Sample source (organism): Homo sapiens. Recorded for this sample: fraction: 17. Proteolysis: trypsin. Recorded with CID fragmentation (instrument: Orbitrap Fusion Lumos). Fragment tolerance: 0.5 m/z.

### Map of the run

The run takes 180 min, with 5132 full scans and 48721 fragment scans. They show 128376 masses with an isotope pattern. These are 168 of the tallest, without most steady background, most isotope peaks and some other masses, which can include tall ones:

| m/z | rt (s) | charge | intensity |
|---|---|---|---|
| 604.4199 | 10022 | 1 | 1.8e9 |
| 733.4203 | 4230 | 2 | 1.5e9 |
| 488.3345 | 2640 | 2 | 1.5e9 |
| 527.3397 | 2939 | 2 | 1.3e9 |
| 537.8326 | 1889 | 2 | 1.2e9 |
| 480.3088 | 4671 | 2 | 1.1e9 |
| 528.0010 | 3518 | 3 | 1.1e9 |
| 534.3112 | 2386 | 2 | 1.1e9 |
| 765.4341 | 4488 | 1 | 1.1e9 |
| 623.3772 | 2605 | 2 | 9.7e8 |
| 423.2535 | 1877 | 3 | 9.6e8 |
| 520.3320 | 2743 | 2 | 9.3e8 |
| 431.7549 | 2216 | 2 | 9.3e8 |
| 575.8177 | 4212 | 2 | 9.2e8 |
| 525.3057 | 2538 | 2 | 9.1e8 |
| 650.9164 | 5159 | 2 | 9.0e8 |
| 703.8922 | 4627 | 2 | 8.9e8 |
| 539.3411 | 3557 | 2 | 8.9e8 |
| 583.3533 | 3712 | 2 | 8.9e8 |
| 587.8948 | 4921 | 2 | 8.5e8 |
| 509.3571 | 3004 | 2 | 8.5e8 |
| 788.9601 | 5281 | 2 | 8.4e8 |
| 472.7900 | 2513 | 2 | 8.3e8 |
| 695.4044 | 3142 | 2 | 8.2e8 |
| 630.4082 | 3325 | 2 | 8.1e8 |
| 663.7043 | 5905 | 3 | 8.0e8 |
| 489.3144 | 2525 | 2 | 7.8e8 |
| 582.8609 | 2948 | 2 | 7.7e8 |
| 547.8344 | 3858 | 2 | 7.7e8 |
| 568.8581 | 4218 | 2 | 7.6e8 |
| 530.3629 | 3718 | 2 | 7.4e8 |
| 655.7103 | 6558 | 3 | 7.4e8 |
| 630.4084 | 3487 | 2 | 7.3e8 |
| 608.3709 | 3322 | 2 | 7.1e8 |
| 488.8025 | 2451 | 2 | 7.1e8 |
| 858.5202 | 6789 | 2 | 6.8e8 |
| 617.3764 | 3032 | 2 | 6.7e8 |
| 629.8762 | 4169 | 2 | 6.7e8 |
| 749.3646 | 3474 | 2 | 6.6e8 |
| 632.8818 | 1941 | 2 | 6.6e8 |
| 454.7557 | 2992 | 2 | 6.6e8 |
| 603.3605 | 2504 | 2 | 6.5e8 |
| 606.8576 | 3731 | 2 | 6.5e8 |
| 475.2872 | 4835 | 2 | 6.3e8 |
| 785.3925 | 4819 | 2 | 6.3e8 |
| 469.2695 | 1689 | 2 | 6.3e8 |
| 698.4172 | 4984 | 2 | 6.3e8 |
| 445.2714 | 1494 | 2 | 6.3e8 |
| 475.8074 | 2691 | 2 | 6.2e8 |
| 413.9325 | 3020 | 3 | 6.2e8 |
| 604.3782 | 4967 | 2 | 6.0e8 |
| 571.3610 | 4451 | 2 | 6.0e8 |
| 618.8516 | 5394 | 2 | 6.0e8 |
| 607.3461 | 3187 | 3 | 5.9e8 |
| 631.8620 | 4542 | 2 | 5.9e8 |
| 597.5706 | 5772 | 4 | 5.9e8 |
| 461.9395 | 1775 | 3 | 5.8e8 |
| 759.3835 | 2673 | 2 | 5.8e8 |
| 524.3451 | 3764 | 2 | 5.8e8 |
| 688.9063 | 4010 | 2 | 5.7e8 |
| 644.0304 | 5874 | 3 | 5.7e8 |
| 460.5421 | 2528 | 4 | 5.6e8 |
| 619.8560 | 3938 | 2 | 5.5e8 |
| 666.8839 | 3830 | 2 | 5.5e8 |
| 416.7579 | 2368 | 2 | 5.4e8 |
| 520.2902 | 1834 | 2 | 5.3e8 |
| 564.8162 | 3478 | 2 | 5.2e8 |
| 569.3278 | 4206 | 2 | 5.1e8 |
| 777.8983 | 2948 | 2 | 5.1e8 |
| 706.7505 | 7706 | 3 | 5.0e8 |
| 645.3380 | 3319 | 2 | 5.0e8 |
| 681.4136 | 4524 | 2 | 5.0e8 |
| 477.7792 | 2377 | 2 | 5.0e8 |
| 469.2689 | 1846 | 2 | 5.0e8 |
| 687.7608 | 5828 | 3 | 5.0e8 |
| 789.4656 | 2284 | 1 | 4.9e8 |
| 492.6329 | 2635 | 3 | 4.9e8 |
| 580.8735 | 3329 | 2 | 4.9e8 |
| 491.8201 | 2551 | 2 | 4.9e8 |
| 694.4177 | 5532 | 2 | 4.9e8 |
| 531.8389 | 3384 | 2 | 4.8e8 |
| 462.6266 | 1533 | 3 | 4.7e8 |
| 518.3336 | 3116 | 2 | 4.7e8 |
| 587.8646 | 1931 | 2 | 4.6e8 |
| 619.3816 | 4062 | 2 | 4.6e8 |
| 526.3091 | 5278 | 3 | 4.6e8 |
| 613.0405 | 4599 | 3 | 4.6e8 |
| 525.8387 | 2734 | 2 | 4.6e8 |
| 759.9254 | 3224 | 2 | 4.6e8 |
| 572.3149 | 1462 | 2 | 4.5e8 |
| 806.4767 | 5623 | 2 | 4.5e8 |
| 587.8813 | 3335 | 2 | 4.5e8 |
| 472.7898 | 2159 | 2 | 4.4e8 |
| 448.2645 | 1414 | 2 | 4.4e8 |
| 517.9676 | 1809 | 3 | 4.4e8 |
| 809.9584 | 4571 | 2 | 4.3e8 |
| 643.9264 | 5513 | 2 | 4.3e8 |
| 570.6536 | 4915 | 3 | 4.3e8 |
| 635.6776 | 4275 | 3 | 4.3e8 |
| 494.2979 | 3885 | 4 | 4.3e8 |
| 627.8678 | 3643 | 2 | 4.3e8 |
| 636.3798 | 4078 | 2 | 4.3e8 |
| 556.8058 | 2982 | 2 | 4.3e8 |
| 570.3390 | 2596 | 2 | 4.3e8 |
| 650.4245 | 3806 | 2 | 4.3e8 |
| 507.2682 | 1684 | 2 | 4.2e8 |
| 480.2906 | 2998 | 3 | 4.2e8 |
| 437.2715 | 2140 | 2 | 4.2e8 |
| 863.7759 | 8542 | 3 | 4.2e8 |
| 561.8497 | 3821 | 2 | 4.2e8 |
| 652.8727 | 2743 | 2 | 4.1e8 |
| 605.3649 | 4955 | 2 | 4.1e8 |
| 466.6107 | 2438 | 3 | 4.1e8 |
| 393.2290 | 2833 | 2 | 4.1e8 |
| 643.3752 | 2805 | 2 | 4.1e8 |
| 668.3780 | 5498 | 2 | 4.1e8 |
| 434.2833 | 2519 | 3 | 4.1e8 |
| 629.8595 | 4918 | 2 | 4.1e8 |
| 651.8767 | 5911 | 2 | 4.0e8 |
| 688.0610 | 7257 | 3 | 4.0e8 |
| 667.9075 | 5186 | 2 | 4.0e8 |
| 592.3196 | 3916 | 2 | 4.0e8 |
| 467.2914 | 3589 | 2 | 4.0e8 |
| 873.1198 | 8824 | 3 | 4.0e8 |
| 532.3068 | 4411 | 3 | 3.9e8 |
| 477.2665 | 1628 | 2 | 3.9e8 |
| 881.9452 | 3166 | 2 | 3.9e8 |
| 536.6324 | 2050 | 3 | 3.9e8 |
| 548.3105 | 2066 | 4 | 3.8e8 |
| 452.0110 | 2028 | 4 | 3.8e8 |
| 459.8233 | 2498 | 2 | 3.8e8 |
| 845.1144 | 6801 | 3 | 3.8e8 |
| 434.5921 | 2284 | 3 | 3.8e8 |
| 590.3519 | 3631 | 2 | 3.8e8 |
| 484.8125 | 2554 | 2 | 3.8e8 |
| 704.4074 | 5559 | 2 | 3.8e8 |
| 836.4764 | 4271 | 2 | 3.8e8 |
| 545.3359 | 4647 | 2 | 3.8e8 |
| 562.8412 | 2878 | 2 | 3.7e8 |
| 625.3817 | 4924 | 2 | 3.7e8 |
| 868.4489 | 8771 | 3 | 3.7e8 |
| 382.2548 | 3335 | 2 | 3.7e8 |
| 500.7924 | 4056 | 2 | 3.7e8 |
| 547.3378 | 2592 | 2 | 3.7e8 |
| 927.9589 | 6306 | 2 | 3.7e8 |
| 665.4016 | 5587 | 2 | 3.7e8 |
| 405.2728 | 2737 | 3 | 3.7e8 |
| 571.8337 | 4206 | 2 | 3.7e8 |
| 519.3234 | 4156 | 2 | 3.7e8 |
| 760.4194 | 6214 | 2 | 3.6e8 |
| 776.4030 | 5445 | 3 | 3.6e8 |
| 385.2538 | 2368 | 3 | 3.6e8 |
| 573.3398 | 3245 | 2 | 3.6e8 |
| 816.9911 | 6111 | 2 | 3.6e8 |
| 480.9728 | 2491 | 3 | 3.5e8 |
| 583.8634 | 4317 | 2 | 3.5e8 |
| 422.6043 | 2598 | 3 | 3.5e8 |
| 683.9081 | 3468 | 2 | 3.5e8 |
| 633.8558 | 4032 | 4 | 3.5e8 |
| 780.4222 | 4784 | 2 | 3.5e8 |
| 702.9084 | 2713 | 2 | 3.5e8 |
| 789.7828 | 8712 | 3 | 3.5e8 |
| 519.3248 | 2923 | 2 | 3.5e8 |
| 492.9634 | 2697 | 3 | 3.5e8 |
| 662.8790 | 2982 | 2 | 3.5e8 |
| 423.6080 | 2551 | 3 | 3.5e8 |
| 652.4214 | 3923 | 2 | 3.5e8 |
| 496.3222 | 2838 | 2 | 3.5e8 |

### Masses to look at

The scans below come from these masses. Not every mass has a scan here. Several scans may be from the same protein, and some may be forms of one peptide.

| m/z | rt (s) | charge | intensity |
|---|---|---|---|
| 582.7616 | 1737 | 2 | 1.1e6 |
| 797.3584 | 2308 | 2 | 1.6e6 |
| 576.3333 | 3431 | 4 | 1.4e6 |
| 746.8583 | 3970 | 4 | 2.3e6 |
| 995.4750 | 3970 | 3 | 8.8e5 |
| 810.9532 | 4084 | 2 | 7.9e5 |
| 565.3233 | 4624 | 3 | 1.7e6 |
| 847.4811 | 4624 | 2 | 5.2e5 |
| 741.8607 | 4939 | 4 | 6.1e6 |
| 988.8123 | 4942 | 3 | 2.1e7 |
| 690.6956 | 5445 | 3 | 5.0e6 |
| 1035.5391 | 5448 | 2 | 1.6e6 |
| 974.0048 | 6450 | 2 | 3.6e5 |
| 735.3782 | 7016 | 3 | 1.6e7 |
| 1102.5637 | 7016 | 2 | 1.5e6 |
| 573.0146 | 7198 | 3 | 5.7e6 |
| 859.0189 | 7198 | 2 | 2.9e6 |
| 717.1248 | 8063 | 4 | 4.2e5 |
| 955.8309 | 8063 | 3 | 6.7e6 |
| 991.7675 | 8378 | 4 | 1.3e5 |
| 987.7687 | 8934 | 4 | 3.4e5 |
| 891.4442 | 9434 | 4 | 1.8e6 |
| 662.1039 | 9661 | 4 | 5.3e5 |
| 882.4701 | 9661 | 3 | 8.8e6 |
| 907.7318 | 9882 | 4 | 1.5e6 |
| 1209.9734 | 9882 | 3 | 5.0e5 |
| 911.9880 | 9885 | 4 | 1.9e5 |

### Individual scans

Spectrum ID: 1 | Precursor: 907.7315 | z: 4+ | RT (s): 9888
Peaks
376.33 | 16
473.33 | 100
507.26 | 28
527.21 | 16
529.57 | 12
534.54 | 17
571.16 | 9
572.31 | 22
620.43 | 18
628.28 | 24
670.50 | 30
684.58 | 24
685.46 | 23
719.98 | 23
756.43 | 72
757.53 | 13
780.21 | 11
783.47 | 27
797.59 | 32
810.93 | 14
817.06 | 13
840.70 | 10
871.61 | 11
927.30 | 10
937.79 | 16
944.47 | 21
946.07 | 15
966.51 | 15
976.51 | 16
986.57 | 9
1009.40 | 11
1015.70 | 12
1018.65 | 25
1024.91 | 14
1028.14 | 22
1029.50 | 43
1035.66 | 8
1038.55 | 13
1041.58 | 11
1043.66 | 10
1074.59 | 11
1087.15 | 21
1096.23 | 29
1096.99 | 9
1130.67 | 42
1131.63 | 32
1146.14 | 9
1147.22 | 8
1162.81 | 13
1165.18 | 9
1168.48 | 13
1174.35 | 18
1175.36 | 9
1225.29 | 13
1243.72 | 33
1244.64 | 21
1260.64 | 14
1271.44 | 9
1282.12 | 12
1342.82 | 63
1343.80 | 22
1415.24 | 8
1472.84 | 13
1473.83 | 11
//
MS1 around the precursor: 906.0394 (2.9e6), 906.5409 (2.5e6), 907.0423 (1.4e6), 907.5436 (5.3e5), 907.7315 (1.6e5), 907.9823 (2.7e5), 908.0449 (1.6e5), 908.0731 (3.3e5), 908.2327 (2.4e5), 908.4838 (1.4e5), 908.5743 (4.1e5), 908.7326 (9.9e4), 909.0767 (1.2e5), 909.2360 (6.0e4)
Fragment ions: y1 376.33, y2 507.26, y3 620.43, y4 783.47, y15++ 1009.40, b4 628.28, b5 756.43, b7 966.51, b23-H2O++ 1282.12, b5 isotope 757.53
Candidate: (tmt)-DALVQPLTSQGVDGVQDVVALMDTYYLMK(tmt) - probable
Protein: Replication factor C subunit 1 (RFC1, P35251)

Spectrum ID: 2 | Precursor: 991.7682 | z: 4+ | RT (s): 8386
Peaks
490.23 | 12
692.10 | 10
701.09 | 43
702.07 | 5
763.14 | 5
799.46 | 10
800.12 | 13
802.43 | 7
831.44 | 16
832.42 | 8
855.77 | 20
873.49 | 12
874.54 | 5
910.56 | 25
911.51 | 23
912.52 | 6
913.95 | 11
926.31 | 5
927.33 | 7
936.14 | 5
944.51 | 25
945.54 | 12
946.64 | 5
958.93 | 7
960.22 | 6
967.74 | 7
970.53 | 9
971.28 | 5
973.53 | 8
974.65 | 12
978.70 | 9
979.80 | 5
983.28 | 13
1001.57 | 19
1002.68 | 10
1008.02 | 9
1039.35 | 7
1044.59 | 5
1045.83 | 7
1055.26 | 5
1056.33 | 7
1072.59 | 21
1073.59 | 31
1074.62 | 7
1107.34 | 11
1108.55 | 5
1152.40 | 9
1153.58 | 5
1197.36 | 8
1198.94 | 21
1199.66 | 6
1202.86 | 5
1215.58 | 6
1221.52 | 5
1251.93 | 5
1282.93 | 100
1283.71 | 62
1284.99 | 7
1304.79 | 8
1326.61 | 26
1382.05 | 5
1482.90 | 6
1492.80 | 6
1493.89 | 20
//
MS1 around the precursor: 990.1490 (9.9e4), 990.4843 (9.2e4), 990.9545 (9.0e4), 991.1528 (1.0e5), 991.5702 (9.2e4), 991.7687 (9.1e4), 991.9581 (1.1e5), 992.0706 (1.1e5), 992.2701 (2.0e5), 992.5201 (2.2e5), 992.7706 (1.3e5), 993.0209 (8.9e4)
Fragment ions: y9 973.53, y21++ 1198.94, y21+++ 799.46, y23++ 1282.93, y23+++ 855.77, y24++ 1326.61, b6 802.43, b7 873.49, b8 944.51, b9 1001.57, b13++ 701.09, b23++ 1251.93, b21-H2O++ 1107.34, b7 isotope 874.54, b8 isotope 945.54, b9 isotope 1002.68
Candidate: (tmt)-GSFPLAAAGPSQSPAPPLPEEDRM(ox)DLNPSFLGIALR - probable; (tmt)-STVALTAAGEAEDGTGRWRAGLGGGTQEGPLAGTYK(tmt) - unlikely
More than one sequence is compatible with the scan.
Protein: Polyisoprenoid diphosphate/phosphate phosphohydrolase PLPP6 (PLPP6, Q8IY26)

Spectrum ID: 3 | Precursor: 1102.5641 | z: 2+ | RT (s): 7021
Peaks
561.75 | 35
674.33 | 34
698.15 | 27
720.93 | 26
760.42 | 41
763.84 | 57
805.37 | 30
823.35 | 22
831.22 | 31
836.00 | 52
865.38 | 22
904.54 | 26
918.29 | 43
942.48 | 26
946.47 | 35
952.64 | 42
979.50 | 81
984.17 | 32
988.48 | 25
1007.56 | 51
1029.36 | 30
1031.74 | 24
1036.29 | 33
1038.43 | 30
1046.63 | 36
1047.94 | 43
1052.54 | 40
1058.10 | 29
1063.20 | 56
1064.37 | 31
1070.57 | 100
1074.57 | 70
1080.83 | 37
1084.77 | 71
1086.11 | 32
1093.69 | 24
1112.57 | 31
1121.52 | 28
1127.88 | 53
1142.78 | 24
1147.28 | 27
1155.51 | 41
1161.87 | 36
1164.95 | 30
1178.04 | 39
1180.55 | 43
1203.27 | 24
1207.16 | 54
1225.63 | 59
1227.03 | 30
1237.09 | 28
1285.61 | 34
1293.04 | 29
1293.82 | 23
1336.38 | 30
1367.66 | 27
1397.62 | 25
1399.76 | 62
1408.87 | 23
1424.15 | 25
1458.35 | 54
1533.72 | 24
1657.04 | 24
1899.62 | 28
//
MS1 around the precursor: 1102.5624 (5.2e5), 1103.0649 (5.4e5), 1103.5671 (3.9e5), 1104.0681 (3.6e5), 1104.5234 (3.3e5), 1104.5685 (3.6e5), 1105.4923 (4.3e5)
Fragment ions: y5 865.38, y6 979.50, y9 1399.76, y11 1657.04, b5 805.37, b6 952.64, b7 1112.57, b8 1225.63, p-H2O++ 1093.69
Candidate: (tmt)-NGFEQFC(cam)INFVNEK(tmt) - probable
Protein: Unconventional myosin-Ie (MYO1E, Q12965) (or a close relative)

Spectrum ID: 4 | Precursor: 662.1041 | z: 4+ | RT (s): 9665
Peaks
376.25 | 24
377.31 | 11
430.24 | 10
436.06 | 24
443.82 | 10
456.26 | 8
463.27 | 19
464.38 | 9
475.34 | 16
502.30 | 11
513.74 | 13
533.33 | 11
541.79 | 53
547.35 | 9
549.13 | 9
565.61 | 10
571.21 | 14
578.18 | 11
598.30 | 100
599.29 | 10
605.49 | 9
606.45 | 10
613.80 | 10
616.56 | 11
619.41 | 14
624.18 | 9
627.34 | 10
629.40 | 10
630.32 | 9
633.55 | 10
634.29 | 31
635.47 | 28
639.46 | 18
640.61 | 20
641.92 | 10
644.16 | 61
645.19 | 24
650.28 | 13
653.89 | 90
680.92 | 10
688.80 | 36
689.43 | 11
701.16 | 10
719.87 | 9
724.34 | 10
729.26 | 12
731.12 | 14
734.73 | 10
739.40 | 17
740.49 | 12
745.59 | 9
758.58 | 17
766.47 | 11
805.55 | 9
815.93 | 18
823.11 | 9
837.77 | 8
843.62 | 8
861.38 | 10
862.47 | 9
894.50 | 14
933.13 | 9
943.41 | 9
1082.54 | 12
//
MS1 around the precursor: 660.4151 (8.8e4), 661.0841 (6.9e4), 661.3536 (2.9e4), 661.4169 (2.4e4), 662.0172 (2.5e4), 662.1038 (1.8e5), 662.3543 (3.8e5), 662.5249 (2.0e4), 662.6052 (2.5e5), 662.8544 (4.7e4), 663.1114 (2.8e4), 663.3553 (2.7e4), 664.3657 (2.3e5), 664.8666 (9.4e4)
Fragment ions: y1 376.25, y2 475.34, y12++ 758.58, y13++ 823.11, b2 430.24, b5 739.40, b10++ 688.80
Candidate: (tmt)-SLPIVFDEFVDMDFGTGAVK(tmt) - probable
Protein: Valine--tRNA ligase (VARS1, P26640)

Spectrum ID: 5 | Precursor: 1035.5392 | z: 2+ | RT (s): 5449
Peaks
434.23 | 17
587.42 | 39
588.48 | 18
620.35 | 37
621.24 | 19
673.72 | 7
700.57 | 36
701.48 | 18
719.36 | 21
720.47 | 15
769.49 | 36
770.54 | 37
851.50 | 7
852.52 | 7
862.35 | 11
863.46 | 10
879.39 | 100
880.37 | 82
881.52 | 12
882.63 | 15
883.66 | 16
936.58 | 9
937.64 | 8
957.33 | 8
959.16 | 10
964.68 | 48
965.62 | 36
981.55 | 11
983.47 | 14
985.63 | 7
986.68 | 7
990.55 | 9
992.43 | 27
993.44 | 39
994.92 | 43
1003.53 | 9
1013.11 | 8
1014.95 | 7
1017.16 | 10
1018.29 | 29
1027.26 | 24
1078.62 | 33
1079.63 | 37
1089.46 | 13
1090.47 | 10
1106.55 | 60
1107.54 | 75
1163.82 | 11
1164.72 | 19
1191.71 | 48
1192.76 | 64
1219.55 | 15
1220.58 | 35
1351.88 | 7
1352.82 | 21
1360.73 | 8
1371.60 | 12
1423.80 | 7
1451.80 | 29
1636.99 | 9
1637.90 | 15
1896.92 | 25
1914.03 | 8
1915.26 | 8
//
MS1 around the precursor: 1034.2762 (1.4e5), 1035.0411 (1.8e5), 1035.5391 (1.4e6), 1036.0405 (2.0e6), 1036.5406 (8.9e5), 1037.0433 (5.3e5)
Fragment ions: y4 434.23, y6 620.35, y7 719.36, y8 879.39, y9 992.43, y10 1106.55, y11 1219.55, b1 587.42, b2 700.57, b3 851.50, b4 964.68, b5 1078.62, b6 1191.71, b7 1351.88, b10 1636.99, y8-NH3 862.35, y10-NH3 1089.46, a4 936.58, a6 1163.82, b1 isotope 588.48, y6 isotope 621.24, b2 isotope 701.48, b4 isotope 965.62, y10-NH3 isotope 1090.47
Candidate: (tmt)-K(tmt)LC(triox)LNIC(cam)VGESGDR - probable
Protein: Large ribosomal subunit protein uL5 (RPL11, P62913)

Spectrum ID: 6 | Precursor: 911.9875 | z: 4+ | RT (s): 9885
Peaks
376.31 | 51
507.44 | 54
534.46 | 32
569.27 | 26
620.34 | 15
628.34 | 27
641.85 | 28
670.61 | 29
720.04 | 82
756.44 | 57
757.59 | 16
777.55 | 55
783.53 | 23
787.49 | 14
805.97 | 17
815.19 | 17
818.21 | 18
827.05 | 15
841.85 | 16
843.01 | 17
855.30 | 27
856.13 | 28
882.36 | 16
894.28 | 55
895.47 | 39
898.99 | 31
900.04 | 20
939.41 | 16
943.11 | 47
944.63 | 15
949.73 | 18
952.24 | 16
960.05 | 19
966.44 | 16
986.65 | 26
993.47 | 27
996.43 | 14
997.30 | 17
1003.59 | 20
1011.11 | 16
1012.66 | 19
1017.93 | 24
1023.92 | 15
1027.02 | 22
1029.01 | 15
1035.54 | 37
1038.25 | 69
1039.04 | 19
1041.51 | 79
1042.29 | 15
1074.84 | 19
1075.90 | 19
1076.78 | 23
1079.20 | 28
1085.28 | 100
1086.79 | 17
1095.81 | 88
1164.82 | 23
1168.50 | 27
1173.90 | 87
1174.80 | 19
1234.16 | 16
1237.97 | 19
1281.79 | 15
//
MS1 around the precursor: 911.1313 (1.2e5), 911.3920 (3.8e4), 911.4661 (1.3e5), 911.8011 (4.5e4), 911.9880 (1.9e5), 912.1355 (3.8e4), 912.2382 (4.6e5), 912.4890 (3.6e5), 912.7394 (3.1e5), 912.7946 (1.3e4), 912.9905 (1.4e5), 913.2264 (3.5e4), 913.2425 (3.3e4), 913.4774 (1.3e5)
Fragment ions: y1 376.31, y2 507.44, y3 620.34, y4 783.53, b4 628.34, b5 756.44, b7 966.44, b14++ 805.97, b18++ 1027.02, b21++ 1168.50, b5 isotope 757.59
Candidate: (tmt)-DALVQPLTSQGVDGVQDVVALM(ox)DTYYLMK(tmt) selected as M+1 - likely
Protein: Replication factor C subunit 1 (RFC1, P35251), if the peptide is right

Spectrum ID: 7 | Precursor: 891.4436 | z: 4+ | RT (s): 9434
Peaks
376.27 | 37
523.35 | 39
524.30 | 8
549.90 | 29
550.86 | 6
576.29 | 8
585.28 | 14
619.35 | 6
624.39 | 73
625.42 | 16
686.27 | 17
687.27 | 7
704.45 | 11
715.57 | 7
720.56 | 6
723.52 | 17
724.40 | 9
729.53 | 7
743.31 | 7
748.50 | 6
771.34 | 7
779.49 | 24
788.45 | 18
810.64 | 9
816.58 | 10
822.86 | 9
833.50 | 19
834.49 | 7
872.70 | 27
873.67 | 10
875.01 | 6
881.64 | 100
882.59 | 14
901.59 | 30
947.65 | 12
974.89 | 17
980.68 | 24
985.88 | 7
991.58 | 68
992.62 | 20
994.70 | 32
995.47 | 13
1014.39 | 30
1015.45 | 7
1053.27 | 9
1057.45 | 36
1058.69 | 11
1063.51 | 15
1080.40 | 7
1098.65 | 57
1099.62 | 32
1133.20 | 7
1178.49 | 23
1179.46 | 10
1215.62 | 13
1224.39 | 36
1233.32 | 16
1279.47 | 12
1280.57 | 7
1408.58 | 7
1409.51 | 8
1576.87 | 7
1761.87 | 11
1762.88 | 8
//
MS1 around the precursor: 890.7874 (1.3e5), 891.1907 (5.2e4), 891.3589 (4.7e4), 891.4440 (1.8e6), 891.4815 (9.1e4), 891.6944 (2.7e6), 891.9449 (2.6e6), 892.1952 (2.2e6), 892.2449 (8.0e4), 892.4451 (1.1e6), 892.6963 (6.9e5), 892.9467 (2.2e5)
Fragment ions: y1 376.27, y2 523.35, y3 624.39, y4 723.52, y7 1098.65, y7++ 549.90, y13++ 901.59, y14++ 994.70, b3 619.35, b4 720.56, b5 833.50, b7 991.58, b12++ 788.45, b13 1761.87, b13++ 881.64, b16++ 1053.27, b17++ 1133.20, b19++ 1233.32, b13-H2O++ 872.70, b19-H2O++ 1224.39, y2 isotope 524.30, y3 isotope 625.42, y4 isotope 724.40, b5 isotope 834.49, b7 isotope 992.62, y7 isotope 1099.62, b13 isotope 1762.88
Candidate: (tmt)-IFETLGTPTEEQWPDMC(cam)SLPDYVTFK(tmt) - confident
Protein: Cyclin-dependent kinase 7 (CDK7, P50613)

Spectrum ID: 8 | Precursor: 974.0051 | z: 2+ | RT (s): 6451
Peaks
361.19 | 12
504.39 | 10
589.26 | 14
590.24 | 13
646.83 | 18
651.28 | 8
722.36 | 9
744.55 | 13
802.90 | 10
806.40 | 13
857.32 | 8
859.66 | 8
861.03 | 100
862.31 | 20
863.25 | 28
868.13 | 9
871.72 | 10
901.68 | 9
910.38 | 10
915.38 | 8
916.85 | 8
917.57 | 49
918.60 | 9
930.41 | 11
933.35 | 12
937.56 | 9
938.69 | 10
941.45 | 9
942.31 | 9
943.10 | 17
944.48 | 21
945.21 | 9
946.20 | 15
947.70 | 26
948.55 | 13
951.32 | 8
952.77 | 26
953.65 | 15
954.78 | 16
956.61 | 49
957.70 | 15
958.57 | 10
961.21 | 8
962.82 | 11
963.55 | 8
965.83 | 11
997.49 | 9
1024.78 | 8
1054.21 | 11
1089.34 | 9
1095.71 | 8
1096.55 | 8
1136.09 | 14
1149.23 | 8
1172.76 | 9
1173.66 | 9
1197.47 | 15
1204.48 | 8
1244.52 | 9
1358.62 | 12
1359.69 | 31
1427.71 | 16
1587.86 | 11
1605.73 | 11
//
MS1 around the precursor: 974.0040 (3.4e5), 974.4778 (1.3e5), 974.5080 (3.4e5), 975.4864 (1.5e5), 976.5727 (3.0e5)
Fragment ions: y2 361.19, y4 589.26, y10 1204.48, y14++ 802.90, b6 871.72, b9 1172.76, b11 1358.62, y8-NH3 930.41
Candidate: (tmt)-LGTLEQEATADVEWR - probable
Protein: U3 small nucleolar ribonucleoprotein protein IMP4 (IMP4, Q96G21)

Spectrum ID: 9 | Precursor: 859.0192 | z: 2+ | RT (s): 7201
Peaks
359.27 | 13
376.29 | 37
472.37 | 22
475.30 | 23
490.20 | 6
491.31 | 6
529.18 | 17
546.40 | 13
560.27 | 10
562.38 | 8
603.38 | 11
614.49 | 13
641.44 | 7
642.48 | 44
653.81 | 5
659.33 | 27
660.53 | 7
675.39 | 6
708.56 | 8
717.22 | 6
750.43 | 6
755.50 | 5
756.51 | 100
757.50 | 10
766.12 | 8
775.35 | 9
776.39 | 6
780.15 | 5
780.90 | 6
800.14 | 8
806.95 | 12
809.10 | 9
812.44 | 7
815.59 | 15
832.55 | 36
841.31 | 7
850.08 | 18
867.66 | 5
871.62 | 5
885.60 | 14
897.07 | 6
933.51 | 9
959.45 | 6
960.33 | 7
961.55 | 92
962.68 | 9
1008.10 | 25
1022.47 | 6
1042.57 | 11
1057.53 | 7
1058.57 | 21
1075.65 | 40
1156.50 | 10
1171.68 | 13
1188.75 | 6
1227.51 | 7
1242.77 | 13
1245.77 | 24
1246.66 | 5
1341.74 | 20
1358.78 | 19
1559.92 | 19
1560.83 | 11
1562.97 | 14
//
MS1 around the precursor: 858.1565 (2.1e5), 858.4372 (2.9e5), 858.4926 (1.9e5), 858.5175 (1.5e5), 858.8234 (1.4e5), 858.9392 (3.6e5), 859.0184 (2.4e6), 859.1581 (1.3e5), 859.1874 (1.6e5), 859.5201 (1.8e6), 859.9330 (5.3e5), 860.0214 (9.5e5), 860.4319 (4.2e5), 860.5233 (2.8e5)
Fragment ions: y1 376.29, y2 475.30, y3 546.40, y5 756.51, y6 885.60, y7 1075.65, y8 1188.75, y9 1245.77, y10 1358.78, b1 359.27, b2 472.37, b4 642.48, b5 832.55, b6 961.55, b7 1058.57, b8 1171.68, b9 1242.77, b10 1341.74, y4-H2O 641.44, y6-H2O 867.66, y7-H2O 1057.53, a6 933.51, a4 or y9-H2O++ 614.49, p-H2O++ 850.08, y5 isotope 757.50, b6 isotope 962.68, y9 isotope 1246.66
Candidate: (tmt)-ELGIW(kyn)EPLAVK(tmt) - probable
Protein: T-complex protein 1 subunit gamma (CCT3, P49368)

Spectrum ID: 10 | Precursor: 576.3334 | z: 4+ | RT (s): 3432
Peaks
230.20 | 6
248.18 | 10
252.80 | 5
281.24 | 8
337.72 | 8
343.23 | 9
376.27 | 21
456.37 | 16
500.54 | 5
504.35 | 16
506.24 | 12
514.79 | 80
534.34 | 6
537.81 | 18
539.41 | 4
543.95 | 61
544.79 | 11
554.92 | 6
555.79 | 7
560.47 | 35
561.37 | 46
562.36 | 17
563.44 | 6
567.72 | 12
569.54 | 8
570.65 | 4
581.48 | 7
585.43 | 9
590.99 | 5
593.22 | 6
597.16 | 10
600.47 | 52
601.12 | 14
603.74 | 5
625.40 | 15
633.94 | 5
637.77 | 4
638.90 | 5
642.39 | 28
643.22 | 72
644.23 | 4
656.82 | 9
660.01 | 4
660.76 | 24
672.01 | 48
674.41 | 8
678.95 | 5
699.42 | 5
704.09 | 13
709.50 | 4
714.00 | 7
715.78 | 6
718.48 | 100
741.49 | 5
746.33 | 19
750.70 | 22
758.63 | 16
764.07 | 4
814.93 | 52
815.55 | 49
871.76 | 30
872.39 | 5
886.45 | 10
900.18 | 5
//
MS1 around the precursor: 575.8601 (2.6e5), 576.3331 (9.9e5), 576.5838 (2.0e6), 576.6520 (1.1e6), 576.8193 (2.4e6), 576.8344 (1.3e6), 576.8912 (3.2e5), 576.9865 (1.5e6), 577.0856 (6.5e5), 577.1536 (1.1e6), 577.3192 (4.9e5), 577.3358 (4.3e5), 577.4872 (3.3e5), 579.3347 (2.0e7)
Fragment ions: no ion series assigned
Candidate: unassigned

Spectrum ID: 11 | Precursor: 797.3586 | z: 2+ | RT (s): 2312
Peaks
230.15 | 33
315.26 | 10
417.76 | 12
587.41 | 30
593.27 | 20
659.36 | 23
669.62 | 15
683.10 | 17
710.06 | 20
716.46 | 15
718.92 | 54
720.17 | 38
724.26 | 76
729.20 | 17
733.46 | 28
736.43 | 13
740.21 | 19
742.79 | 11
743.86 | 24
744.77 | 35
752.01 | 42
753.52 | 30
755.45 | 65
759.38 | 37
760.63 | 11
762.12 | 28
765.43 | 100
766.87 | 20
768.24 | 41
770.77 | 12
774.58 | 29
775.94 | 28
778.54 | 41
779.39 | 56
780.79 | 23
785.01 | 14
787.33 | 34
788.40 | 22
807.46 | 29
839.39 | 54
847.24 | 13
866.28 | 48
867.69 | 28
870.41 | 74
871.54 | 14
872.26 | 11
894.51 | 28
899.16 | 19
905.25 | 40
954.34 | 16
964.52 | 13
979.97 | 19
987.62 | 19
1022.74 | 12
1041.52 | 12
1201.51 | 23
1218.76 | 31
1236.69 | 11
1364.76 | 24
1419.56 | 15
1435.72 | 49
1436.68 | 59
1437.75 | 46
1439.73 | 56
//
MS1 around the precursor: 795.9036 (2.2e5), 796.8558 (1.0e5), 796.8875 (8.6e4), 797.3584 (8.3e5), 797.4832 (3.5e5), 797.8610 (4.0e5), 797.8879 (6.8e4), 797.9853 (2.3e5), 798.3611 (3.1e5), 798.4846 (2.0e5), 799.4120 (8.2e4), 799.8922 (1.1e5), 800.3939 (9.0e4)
Fragment ions: y4 724.26, y5 839.39, y6 954.34, y7 1041.52, y8 1201.51, b4 755.45, b5 870.41, b5 isotope 871.54
Candidate: (tmt)-YC(cam)SDDC(cam)GMK(tmt) - probable
Protein: CXXC-type zinc finger protein 1 (CXXC1, Q9P0U4)

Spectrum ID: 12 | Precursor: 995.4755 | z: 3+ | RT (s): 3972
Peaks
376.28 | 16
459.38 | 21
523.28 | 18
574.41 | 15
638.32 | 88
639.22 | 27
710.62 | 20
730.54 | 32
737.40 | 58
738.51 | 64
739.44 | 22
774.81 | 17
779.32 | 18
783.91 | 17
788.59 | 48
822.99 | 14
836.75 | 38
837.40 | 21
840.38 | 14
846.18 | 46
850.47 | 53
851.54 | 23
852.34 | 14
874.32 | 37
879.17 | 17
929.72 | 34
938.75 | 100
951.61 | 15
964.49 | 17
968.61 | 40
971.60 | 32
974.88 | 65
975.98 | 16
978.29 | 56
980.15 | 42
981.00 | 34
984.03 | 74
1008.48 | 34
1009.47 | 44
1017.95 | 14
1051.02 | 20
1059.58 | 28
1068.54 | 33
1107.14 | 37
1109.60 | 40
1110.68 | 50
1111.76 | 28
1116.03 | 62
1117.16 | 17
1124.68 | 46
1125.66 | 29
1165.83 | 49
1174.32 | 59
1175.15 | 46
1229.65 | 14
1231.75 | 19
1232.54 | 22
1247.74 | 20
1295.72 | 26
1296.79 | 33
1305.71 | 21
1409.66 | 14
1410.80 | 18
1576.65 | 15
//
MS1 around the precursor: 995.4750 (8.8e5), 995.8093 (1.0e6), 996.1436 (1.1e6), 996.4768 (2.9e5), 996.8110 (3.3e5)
Fragment ions: y1 376.28, y2 523.28, y3 638.32, y4 737.40, y5 850.47, y6 951.61, y7 1008.48, y8 1109.60, y10 1295.72, y11 1409.66, b8 1229.65, b9++ 710.62, b11++ 788.59, b13++ 874.32, b14++ 938.75, b18++ 1124.68, b19++ 1174.32, b20++ 1231.75, b11-H2O++ 779.32, y3 isotope 639.22, y5 isotope 851.54
Candidate: (tmt)-HTQENC(cam)ETW(kyn)GVNGETGTLVDM(ox)K(tmt) - probable
Protein: T-complex protein 1 subunit gamma (CCT3, P49368)

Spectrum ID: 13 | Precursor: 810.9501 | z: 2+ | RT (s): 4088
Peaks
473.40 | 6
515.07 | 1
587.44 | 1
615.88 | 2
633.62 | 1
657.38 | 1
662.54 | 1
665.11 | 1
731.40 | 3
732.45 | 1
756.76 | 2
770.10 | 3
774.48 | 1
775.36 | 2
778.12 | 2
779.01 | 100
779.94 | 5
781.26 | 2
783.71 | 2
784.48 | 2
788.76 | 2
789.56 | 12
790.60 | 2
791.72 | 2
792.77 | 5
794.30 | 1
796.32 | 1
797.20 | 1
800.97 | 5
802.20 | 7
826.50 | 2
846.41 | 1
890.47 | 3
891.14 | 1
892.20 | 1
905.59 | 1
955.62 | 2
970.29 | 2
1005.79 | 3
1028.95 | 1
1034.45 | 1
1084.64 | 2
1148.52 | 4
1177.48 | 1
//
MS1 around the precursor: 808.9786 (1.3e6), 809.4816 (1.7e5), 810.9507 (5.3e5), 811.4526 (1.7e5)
Fragment ions: y2 473.40, y4 731.40, b6 890.47, b8 1148.52, y4 isotope 732.45
Candidate: (tmt)-TLAM(ox)LDEEPK(tmt) - probable
Protein: Replication factor C subunit 1 (RFC1, P35251)

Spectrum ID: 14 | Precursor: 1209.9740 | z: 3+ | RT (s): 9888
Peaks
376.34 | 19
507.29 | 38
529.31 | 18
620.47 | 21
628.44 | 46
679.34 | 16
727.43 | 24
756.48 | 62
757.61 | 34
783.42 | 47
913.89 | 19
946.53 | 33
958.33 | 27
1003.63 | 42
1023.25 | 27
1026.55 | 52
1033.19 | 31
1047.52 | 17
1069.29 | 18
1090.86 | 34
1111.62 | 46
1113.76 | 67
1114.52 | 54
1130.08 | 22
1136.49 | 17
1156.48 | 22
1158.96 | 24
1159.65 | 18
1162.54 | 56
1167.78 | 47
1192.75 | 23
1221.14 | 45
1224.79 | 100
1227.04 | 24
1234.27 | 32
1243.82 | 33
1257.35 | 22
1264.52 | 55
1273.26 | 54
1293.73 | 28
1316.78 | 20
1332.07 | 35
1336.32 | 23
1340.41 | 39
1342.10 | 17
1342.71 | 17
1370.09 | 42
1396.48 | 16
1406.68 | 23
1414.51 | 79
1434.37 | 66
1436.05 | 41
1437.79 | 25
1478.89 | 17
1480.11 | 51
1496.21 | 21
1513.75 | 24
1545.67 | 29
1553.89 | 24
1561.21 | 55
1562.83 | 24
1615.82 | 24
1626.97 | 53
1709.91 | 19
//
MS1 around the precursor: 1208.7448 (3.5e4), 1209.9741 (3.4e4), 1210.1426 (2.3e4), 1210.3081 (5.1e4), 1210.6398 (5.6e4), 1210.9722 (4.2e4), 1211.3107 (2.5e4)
The same neutral mass as scan 1, in a different charge state and at about the same time. Recurring here: that scan's b4, b5, y1, y2, y3 and y4.
Fragment ions: y1 376.34, y2 507.29, y3 620.47, y4 783.42, y5 946.53, y6 1047.52, y7 1162.54, y8 1293.73, y9 1406.68, y22++ 1332.07, b3 529.31, b4 628.44, b5 756.48, b13 1553.89, b15 1709.91, b18++ 1026.55, b20++ 1111.62, b24++ 1342.10, b27++ 1561.21, b28++ 1626.97, b22-H2O++ 1224.79, b26-H2O++ or b26-NH3++ 1496.21, b5 isotope 757.61
Candidate: (tmt)-DALVQPLTSQGVDGVQDVVALMDTYYLMK(tmt) - confident
Protein: Replication factor C subunit 1 (RFC1, P35251)

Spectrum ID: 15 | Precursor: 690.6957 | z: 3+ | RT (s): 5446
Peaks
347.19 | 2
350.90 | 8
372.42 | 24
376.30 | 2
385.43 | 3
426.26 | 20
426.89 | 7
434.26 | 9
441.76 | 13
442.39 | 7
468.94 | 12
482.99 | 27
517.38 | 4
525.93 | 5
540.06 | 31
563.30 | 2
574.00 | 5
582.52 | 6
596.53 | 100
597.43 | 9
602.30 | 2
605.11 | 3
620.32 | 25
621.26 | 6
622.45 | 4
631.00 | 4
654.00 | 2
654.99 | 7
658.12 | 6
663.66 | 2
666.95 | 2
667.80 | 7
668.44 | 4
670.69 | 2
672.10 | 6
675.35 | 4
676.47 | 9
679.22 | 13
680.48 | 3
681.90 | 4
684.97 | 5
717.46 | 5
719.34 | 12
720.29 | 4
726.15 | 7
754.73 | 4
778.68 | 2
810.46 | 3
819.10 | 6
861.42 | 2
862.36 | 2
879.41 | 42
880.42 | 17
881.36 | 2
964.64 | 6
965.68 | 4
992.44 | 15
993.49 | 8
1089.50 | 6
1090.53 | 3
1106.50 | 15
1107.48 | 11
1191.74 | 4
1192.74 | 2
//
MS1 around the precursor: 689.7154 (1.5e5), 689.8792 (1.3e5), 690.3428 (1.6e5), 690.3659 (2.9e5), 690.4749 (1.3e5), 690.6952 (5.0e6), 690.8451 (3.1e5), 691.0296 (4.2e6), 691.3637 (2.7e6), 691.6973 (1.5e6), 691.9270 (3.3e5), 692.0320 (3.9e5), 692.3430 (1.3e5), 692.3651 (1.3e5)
The same neutral mass as scan 5, at another charge and at about the same time. Shared peaks include scan 5's b4, b6, y4, y6, y7, y8, y9 and y10.
Fragment ions: y3 347.19, y4 434.26, y5 563.30, y6 620.32, y7 719.34, y8 879.41, y9 992.44, y10 1106.50, b2++ 350.90, b3++ 426.26, b4 964.64, b4++ 482.99, b5++ 540.06, b6 1191.74, b6++ 596.53, b7++ 676.47, b8++ 726.15, b10++ 819.10, y8-H2O 861.42, y10-NH3 1089.50, y6 isotope 621.26, y7 isotope 720.29, y8 isotope 880.42, b4 isotope 965.68, y9 isotope 993.49, y10-NH3 isotope 1090.53, y10 isotope 1107.48, b6 isotope 1192.74
Candidate: (tmt)-K(tmt)LC(triox)LNIC(cam)VGESGDR - probable
Protein: Large ribosomal subunit protein uL5 (RPL11, P62913)

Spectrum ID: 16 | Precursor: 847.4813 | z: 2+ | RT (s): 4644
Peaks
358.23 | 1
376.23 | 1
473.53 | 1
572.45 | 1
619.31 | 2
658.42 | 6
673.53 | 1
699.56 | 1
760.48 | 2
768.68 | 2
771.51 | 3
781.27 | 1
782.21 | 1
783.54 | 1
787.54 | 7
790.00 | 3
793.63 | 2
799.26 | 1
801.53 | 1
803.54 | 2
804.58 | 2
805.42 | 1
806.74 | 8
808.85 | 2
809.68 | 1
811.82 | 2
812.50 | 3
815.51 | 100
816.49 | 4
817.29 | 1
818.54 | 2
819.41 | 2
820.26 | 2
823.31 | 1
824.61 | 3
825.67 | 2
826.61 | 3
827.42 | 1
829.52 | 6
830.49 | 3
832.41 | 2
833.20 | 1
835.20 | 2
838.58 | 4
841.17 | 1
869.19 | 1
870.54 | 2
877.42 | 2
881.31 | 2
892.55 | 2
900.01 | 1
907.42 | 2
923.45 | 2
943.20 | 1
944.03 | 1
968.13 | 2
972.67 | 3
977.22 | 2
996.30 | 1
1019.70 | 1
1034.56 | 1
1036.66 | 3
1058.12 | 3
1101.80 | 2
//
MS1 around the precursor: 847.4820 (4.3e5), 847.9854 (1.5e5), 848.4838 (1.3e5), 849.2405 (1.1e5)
Fragment ions: y5 824.61, y7 1036.66, b4 658.42, b5 771.51, b6 870.54, p-H2O++ 838.58, y5 isotope 825.67
Candidate: (tmt)-QANDLVSTLM(ox)K(tmt) - probable
Protein: Unconventional myosin-Ie (MYO1E, Q12965)

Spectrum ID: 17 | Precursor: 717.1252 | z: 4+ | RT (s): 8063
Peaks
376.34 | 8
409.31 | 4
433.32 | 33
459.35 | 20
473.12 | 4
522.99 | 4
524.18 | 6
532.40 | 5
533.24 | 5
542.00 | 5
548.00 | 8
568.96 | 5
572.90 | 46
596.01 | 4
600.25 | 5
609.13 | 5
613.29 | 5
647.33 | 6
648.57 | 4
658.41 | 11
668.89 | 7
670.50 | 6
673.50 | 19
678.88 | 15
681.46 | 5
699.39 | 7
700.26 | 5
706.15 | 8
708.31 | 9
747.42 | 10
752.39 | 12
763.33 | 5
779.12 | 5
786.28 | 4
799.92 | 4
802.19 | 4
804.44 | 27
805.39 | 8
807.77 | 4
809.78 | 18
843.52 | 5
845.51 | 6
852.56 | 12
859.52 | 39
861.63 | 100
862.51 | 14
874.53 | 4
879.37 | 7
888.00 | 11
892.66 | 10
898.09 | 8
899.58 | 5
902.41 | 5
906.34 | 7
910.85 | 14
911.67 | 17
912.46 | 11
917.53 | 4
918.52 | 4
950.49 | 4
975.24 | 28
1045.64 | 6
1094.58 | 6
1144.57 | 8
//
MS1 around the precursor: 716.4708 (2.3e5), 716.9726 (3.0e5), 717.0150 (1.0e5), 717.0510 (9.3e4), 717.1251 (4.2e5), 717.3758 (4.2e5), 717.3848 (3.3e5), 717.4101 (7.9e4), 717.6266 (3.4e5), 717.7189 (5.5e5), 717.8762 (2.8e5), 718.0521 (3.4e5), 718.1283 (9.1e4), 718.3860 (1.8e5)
Fragment ions: y3 409.31, y6 752.39, y16++ 861.63, y17++ 910.85, y18++ 975.24, b5 747.42, b6 804.44, b7 917.53, b7++ 459.35, b8 1045.64, b9 1144.57, b9++ 572.90, b16++ 892.66, y16-H2O++ 852.56, b7-H2O 899.58, b6 isotope 805.39
Candidate: (tmt)-ELGAFGLQVPSELGGVGLC(cam)NTQYAR - probable
Protein: Very long-chain specific acyl-CoA dehydrogenase, mitochondrial (ACADVL, P49748)

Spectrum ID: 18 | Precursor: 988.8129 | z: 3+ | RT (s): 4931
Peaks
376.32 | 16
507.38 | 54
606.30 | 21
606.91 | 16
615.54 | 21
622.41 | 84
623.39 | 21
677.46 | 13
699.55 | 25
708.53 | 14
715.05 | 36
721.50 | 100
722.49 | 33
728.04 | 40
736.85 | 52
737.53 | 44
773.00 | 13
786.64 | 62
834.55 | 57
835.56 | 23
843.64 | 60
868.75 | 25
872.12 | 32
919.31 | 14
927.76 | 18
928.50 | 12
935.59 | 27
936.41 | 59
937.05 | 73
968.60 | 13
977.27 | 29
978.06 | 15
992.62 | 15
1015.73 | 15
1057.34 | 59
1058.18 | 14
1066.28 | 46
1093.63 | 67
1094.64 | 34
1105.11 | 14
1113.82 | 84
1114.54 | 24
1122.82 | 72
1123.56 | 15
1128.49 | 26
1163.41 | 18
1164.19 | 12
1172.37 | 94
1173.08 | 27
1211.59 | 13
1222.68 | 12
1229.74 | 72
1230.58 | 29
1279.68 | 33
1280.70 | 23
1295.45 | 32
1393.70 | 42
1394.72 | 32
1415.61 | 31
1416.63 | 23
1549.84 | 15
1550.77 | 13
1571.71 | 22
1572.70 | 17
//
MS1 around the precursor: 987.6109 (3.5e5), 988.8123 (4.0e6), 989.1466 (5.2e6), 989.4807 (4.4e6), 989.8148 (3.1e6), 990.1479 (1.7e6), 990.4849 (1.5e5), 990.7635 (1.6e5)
Fragment ions: y1 376.32, y2 507.38, y3 622.41, y4 721.50, y5 834.55, y6 935.59, y7 992.62, y8 1093.63, y9 1222.68, y10 1279.68, y11 1393.70, y13 1549.84, y14++ 868.75, y15++ 919.31, b7 1128.49, b8++ 615.54, b9 1415.61, b9++ 708.53, b10++ 736.85, b11 1571.71, b11++ 786.64, b12++ 843.64, b13++ 872.12, b14++ 936.41, b16++ 1015.73, b17++ 1066.28, b18++ 1122.82, b19++ 1172.37, b20++ 1229.74, b21++ 1295.45, b8-H2O 1211.59, y3 isotope 623.39, y4 isotope 722.49, y5 isotope 835.56, y8 isotope 1094.64, y10 isotope 1280.70, y11 isotope 1394.72, b9 isotope 1416.63, y13 isotope 1550.77, b11 isotope 1572.70
Candidate: (tmt)-HTQENC(cam)ETWGVNGETGTLVDMK(tmt) - confident
Protein: T-complex protein 1 subunit gamma (CCT3, P49368)

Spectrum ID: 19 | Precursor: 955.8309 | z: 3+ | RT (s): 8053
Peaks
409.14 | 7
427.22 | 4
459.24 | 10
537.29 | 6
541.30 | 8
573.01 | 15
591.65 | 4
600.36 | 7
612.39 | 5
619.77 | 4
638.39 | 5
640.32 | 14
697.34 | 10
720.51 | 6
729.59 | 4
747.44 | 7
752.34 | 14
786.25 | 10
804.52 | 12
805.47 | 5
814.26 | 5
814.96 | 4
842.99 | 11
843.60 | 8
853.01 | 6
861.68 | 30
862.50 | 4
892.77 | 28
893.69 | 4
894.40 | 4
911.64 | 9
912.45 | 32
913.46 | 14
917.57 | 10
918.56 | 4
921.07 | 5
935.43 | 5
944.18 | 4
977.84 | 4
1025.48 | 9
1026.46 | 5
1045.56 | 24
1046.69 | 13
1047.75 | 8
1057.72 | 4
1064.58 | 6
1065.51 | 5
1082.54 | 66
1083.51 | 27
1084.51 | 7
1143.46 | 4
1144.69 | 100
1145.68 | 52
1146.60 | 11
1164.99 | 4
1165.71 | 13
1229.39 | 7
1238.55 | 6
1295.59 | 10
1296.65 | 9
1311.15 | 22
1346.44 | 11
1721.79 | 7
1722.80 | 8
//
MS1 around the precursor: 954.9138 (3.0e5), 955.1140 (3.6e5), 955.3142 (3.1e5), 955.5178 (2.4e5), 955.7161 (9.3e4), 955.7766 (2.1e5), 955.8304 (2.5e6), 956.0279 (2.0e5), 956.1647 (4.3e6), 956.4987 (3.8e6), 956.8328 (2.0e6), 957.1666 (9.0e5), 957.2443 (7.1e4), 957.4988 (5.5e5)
Same neutral mass as scan 17, in a different charge state and at about the same time. The peaks in common include that scan's b7, b8, b9, b9++, b16++, y3, y6 and y16++.
Fragment ions: y3 409.14, y4 537.29, y5 638.39, y6 752.34, y7 912.45, y8 1025.48, y9 1082.54, y11 1238.55, y11++ 619.77, y12 1295.59, y16 1721.79, y16++ 861.68, b4 600.36, b5 747.44, b6 804.52, b7 917.57, b8 1045.56, b9 1144.69, b9++ 573.01, b13++ 786.25, b15++ 842.99, b16++ 892.77, b17++ 921.07, b19++ 1057.72, b22++ 1229.39, b23++ 1311.15, b24++ 1346.44, y7-H2O 894.40, y9-H2O 1064.58, b12-H2O++ 720.51, y7 isotope 913.46, b7 isotope 918.56, y8 isotope 1026.46, b8 isotope 1046.69, y9 isotope 1083.51, b9 isotope 1145.68, y12 isotope 1296.65, y16 isotope 1722.80
Candidate: (tmt)-ELGAFGLQVPSELGGVGLC(cam)NTQYAR - confident
Protein: Very long-chain specific acyl-CoA dehydrogenase, mitochondrial (ACADVL, P49748)

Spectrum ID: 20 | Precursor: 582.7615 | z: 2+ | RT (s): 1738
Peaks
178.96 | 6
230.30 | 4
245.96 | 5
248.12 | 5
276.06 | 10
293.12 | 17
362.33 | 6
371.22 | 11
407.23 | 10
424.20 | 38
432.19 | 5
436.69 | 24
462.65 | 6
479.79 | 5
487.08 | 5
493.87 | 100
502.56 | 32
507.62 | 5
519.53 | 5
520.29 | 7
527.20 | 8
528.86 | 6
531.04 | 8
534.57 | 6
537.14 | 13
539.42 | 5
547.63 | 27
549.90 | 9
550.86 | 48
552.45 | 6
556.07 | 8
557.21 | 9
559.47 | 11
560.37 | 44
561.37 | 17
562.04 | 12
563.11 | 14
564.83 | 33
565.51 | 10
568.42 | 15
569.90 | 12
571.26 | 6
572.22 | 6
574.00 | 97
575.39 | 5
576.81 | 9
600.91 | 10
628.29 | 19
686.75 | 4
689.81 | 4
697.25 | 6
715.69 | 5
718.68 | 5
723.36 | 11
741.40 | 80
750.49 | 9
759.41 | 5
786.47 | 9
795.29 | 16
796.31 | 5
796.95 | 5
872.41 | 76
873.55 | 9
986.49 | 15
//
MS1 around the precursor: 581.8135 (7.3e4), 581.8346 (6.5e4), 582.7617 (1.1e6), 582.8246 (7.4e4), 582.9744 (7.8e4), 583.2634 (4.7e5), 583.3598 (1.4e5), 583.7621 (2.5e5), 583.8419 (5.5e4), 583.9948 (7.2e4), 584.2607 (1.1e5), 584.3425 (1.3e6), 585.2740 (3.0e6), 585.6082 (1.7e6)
Fragment ions: y1 178.96, y2 293.12, y3 424.20, y4 537.14, b2 527.20, b3 628.29, b4 741.40, b4++ 371.22, b5 872.41, b5++ 436.69, b6 986.49, b6++ 493.87, y2-NH3 276.06, y4-NH3 520.29, b4-H2O 723.36, p-H2O++ 574.00, b5 isotope 873.55
Candidate: (tmt)-C(cam)HTIMNC(cam) - probable
Protein: Succinate dehydrogenase [ubiquinone] iron-sulfur subunit, mitochondrial (SDHB, P21912)

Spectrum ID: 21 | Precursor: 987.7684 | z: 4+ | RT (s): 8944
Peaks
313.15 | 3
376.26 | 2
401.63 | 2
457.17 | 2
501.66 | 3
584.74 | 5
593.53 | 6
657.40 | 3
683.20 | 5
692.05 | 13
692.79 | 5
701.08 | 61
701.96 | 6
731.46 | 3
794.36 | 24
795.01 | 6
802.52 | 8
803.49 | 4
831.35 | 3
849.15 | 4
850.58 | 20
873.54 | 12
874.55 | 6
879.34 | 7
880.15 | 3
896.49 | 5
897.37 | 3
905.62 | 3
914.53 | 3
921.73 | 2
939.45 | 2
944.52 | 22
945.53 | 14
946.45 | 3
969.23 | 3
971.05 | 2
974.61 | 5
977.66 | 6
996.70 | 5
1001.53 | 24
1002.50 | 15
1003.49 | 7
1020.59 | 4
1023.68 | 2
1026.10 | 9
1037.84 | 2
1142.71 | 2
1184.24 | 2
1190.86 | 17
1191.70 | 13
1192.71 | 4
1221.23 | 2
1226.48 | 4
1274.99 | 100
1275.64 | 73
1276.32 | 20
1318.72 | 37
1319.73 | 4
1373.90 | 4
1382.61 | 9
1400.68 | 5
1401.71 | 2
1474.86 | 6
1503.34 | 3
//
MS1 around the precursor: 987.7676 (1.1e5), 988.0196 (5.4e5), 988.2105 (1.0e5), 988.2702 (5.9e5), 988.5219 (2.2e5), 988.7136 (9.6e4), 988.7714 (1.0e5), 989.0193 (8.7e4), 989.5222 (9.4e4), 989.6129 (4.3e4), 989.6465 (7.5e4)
Against scan 2, the neutral mass is about 16.00 Da lighter. Shared peaks include that scan's b6, b7, b8, b9 and b13++. Moved by the same mass, divided by the ion's charge: that scan's y21++ to 1190.86, y21+++ to 794.36, y23++ to 1274.99.
Fragment ions: y21++ 1190.86, y21+++ 794.36, y23++ 1274.99, y29+++ 1026.10, b5 731.46, b6 802.52, b7 873.54, b8 944.52, b9 1001.53, b13 1400.68, b13++ 701.08, y18+++ or b13-H2O++ 692.05, y23+++ or y15-H2O++ 850.58, y25++ or b13-H2O 1382.61, b6 isotope 803.49, b7 isotope 874.55, b8 isotope 945.53, b9 isotope 1002.50, b13 isotope 1401.71
Candidate: (tmt)-GSFPLAAAGPSQSPAPPLPEEDRMDLNPSFLGIALR - probable
Protein: Polyisoprenoid diphosphate/phosphate phosphohydrolase PLPP6 (PLPP6, Q8IY26)

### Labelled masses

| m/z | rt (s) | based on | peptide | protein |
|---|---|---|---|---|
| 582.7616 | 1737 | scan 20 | (tmt)-C(cam)HTIMNC(cam) | SDHB |
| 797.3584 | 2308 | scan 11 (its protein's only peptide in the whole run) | (tmt)-YC(cam)SDDC(cam)GMK(tmt) | CXXC1 (rests on one peptide) |
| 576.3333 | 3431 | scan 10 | not assigned | - |
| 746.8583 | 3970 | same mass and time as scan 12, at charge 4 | (tmt)-HTQENC(cam)ETW(kyn)GVNGETGTLVDM(ox)K(tmt) | CCT3 |
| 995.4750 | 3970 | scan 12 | (tmt)-HTQENC(cam)ETW(kyn)GVNGETGTLVDM(ox)K(tmt) | CCT3 |
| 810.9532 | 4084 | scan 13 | (tmt)-TLAM(ox)LDEEPK(tmt) | RFC1 |
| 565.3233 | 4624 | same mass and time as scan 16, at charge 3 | (tmt)-QANDLVSTLM(ox)K(tmt) | MYO1E |
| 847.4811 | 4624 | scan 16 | (tmt)-QANDLVSTLM(ox)K(tmt) | MYO1E |
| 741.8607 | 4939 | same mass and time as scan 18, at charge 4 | (tmt)-HTQENC(cam)ETWGVNGETGTLVDMK(tmt) | CCT3 |
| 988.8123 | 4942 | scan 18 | (tmt)-HTQENC(cam)ETWGVNGETGTLVDMK(tmt) | CCT3 |
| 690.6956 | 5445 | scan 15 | (tmt)-K(tmt)LC(triox)LNIC(cam)VGESGDR | RPL11 |
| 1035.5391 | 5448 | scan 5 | (tmt)-K(tmt)LC(triox)LNIC(cam)VGESGDR | RPL11 |
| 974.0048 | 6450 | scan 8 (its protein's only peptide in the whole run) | (tmt)-LGTLEQEATADVEWR | IMP4 (rests on one peptide) |
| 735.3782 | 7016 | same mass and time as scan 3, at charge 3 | (tmt)-NGFEQFC(cam)INFVNEK(tmt) | MYO1E (or a close relative) |
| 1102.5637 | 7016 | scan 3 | (tmt)-NGFEQFC(cam)INFVNEK(tmt) | MYO1E (or a close relative) |
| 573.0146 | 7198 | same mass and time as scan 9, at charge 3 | (tmt)-ELGIW(kyn)EPLAVK(tmt) | CCT3 |
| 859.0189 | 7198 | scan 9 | (tmt)-ELGIW(kyn)EPLAVK(tmt) | CCT3 |
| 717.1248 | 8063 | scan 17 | (tmt)-ELGAFGLQVPSELGGVGLC(cam)NTQYAR | ACADVL |
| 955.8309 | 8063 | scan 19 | (tmt)-ELGAFGLQVPSELGGVGLC(cam)NTQYAR | ACADVL |
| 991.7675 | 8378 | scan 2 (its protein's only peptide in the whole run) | (tmt)-GSFPLAAAGPSQSPAPPLPEEDRM(ox)DLNPSFLGIALR | PLPP6 (rests on one peptide) |
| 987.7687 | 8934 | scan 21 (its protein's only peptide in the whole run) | (tmt)-GSFPLAAAGPSQSPAPPLPEEDRMDLNPSFLGIALR | PLPP6 (rests on one peptide) |
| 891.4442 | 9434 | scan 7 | (tmt)-IFETLGTPTEEQWPDMC(cam)SLPDYVTFK(tmt) | CDK7 |
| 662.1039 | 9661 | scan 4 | (tmt)-SLPIVFDEFVDMDFGTGAVK(tmt) | VARS1 |
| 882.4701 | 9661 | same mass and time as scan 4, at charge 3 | (tmt)-SLPIVFDEFVDMDFGTGAVK(tmt) | VARS1 |
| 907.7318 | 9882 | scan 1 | (tmt)-DALVQPLTSQGVDGVQDVVALMDTYYLMK(tmt) | RFC1 |
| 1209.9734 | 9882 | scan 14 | (tmt)-DALVQPLTSQGVDGVQDVVALMDTYYLMK(tmt) | RFC1 |
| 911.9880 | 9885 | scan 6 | (tmt)-DALVQPLTSQGVDGVQDVVALM(ox)DTYYLMK(tmt) selected as M+1 (uncertain) | RFC1, if the peptide is right |

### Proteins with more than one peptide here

- Scans 1, 13 and 14: 2 peptides of Replication factor C subunit 1 (RFC1, P35251). These scans cover residues 228-237 and 1004-1032 of its 1148 residues. Scan 6 may belong here too.
- Scans 3 and 16: 2 peptides of Unconventional myosin-Ie (MYO1E, Q12965). These scans cover residues 398-411 and 568-578 of its 1108 residues. 1 of the peptides could also come from a close relative.
- Scans 9, 12 and 18: 2 peptides of T-complex protein 1 subunit gamma (CCT3, P49368). These scans cover residues 470-502 of its 545 residues.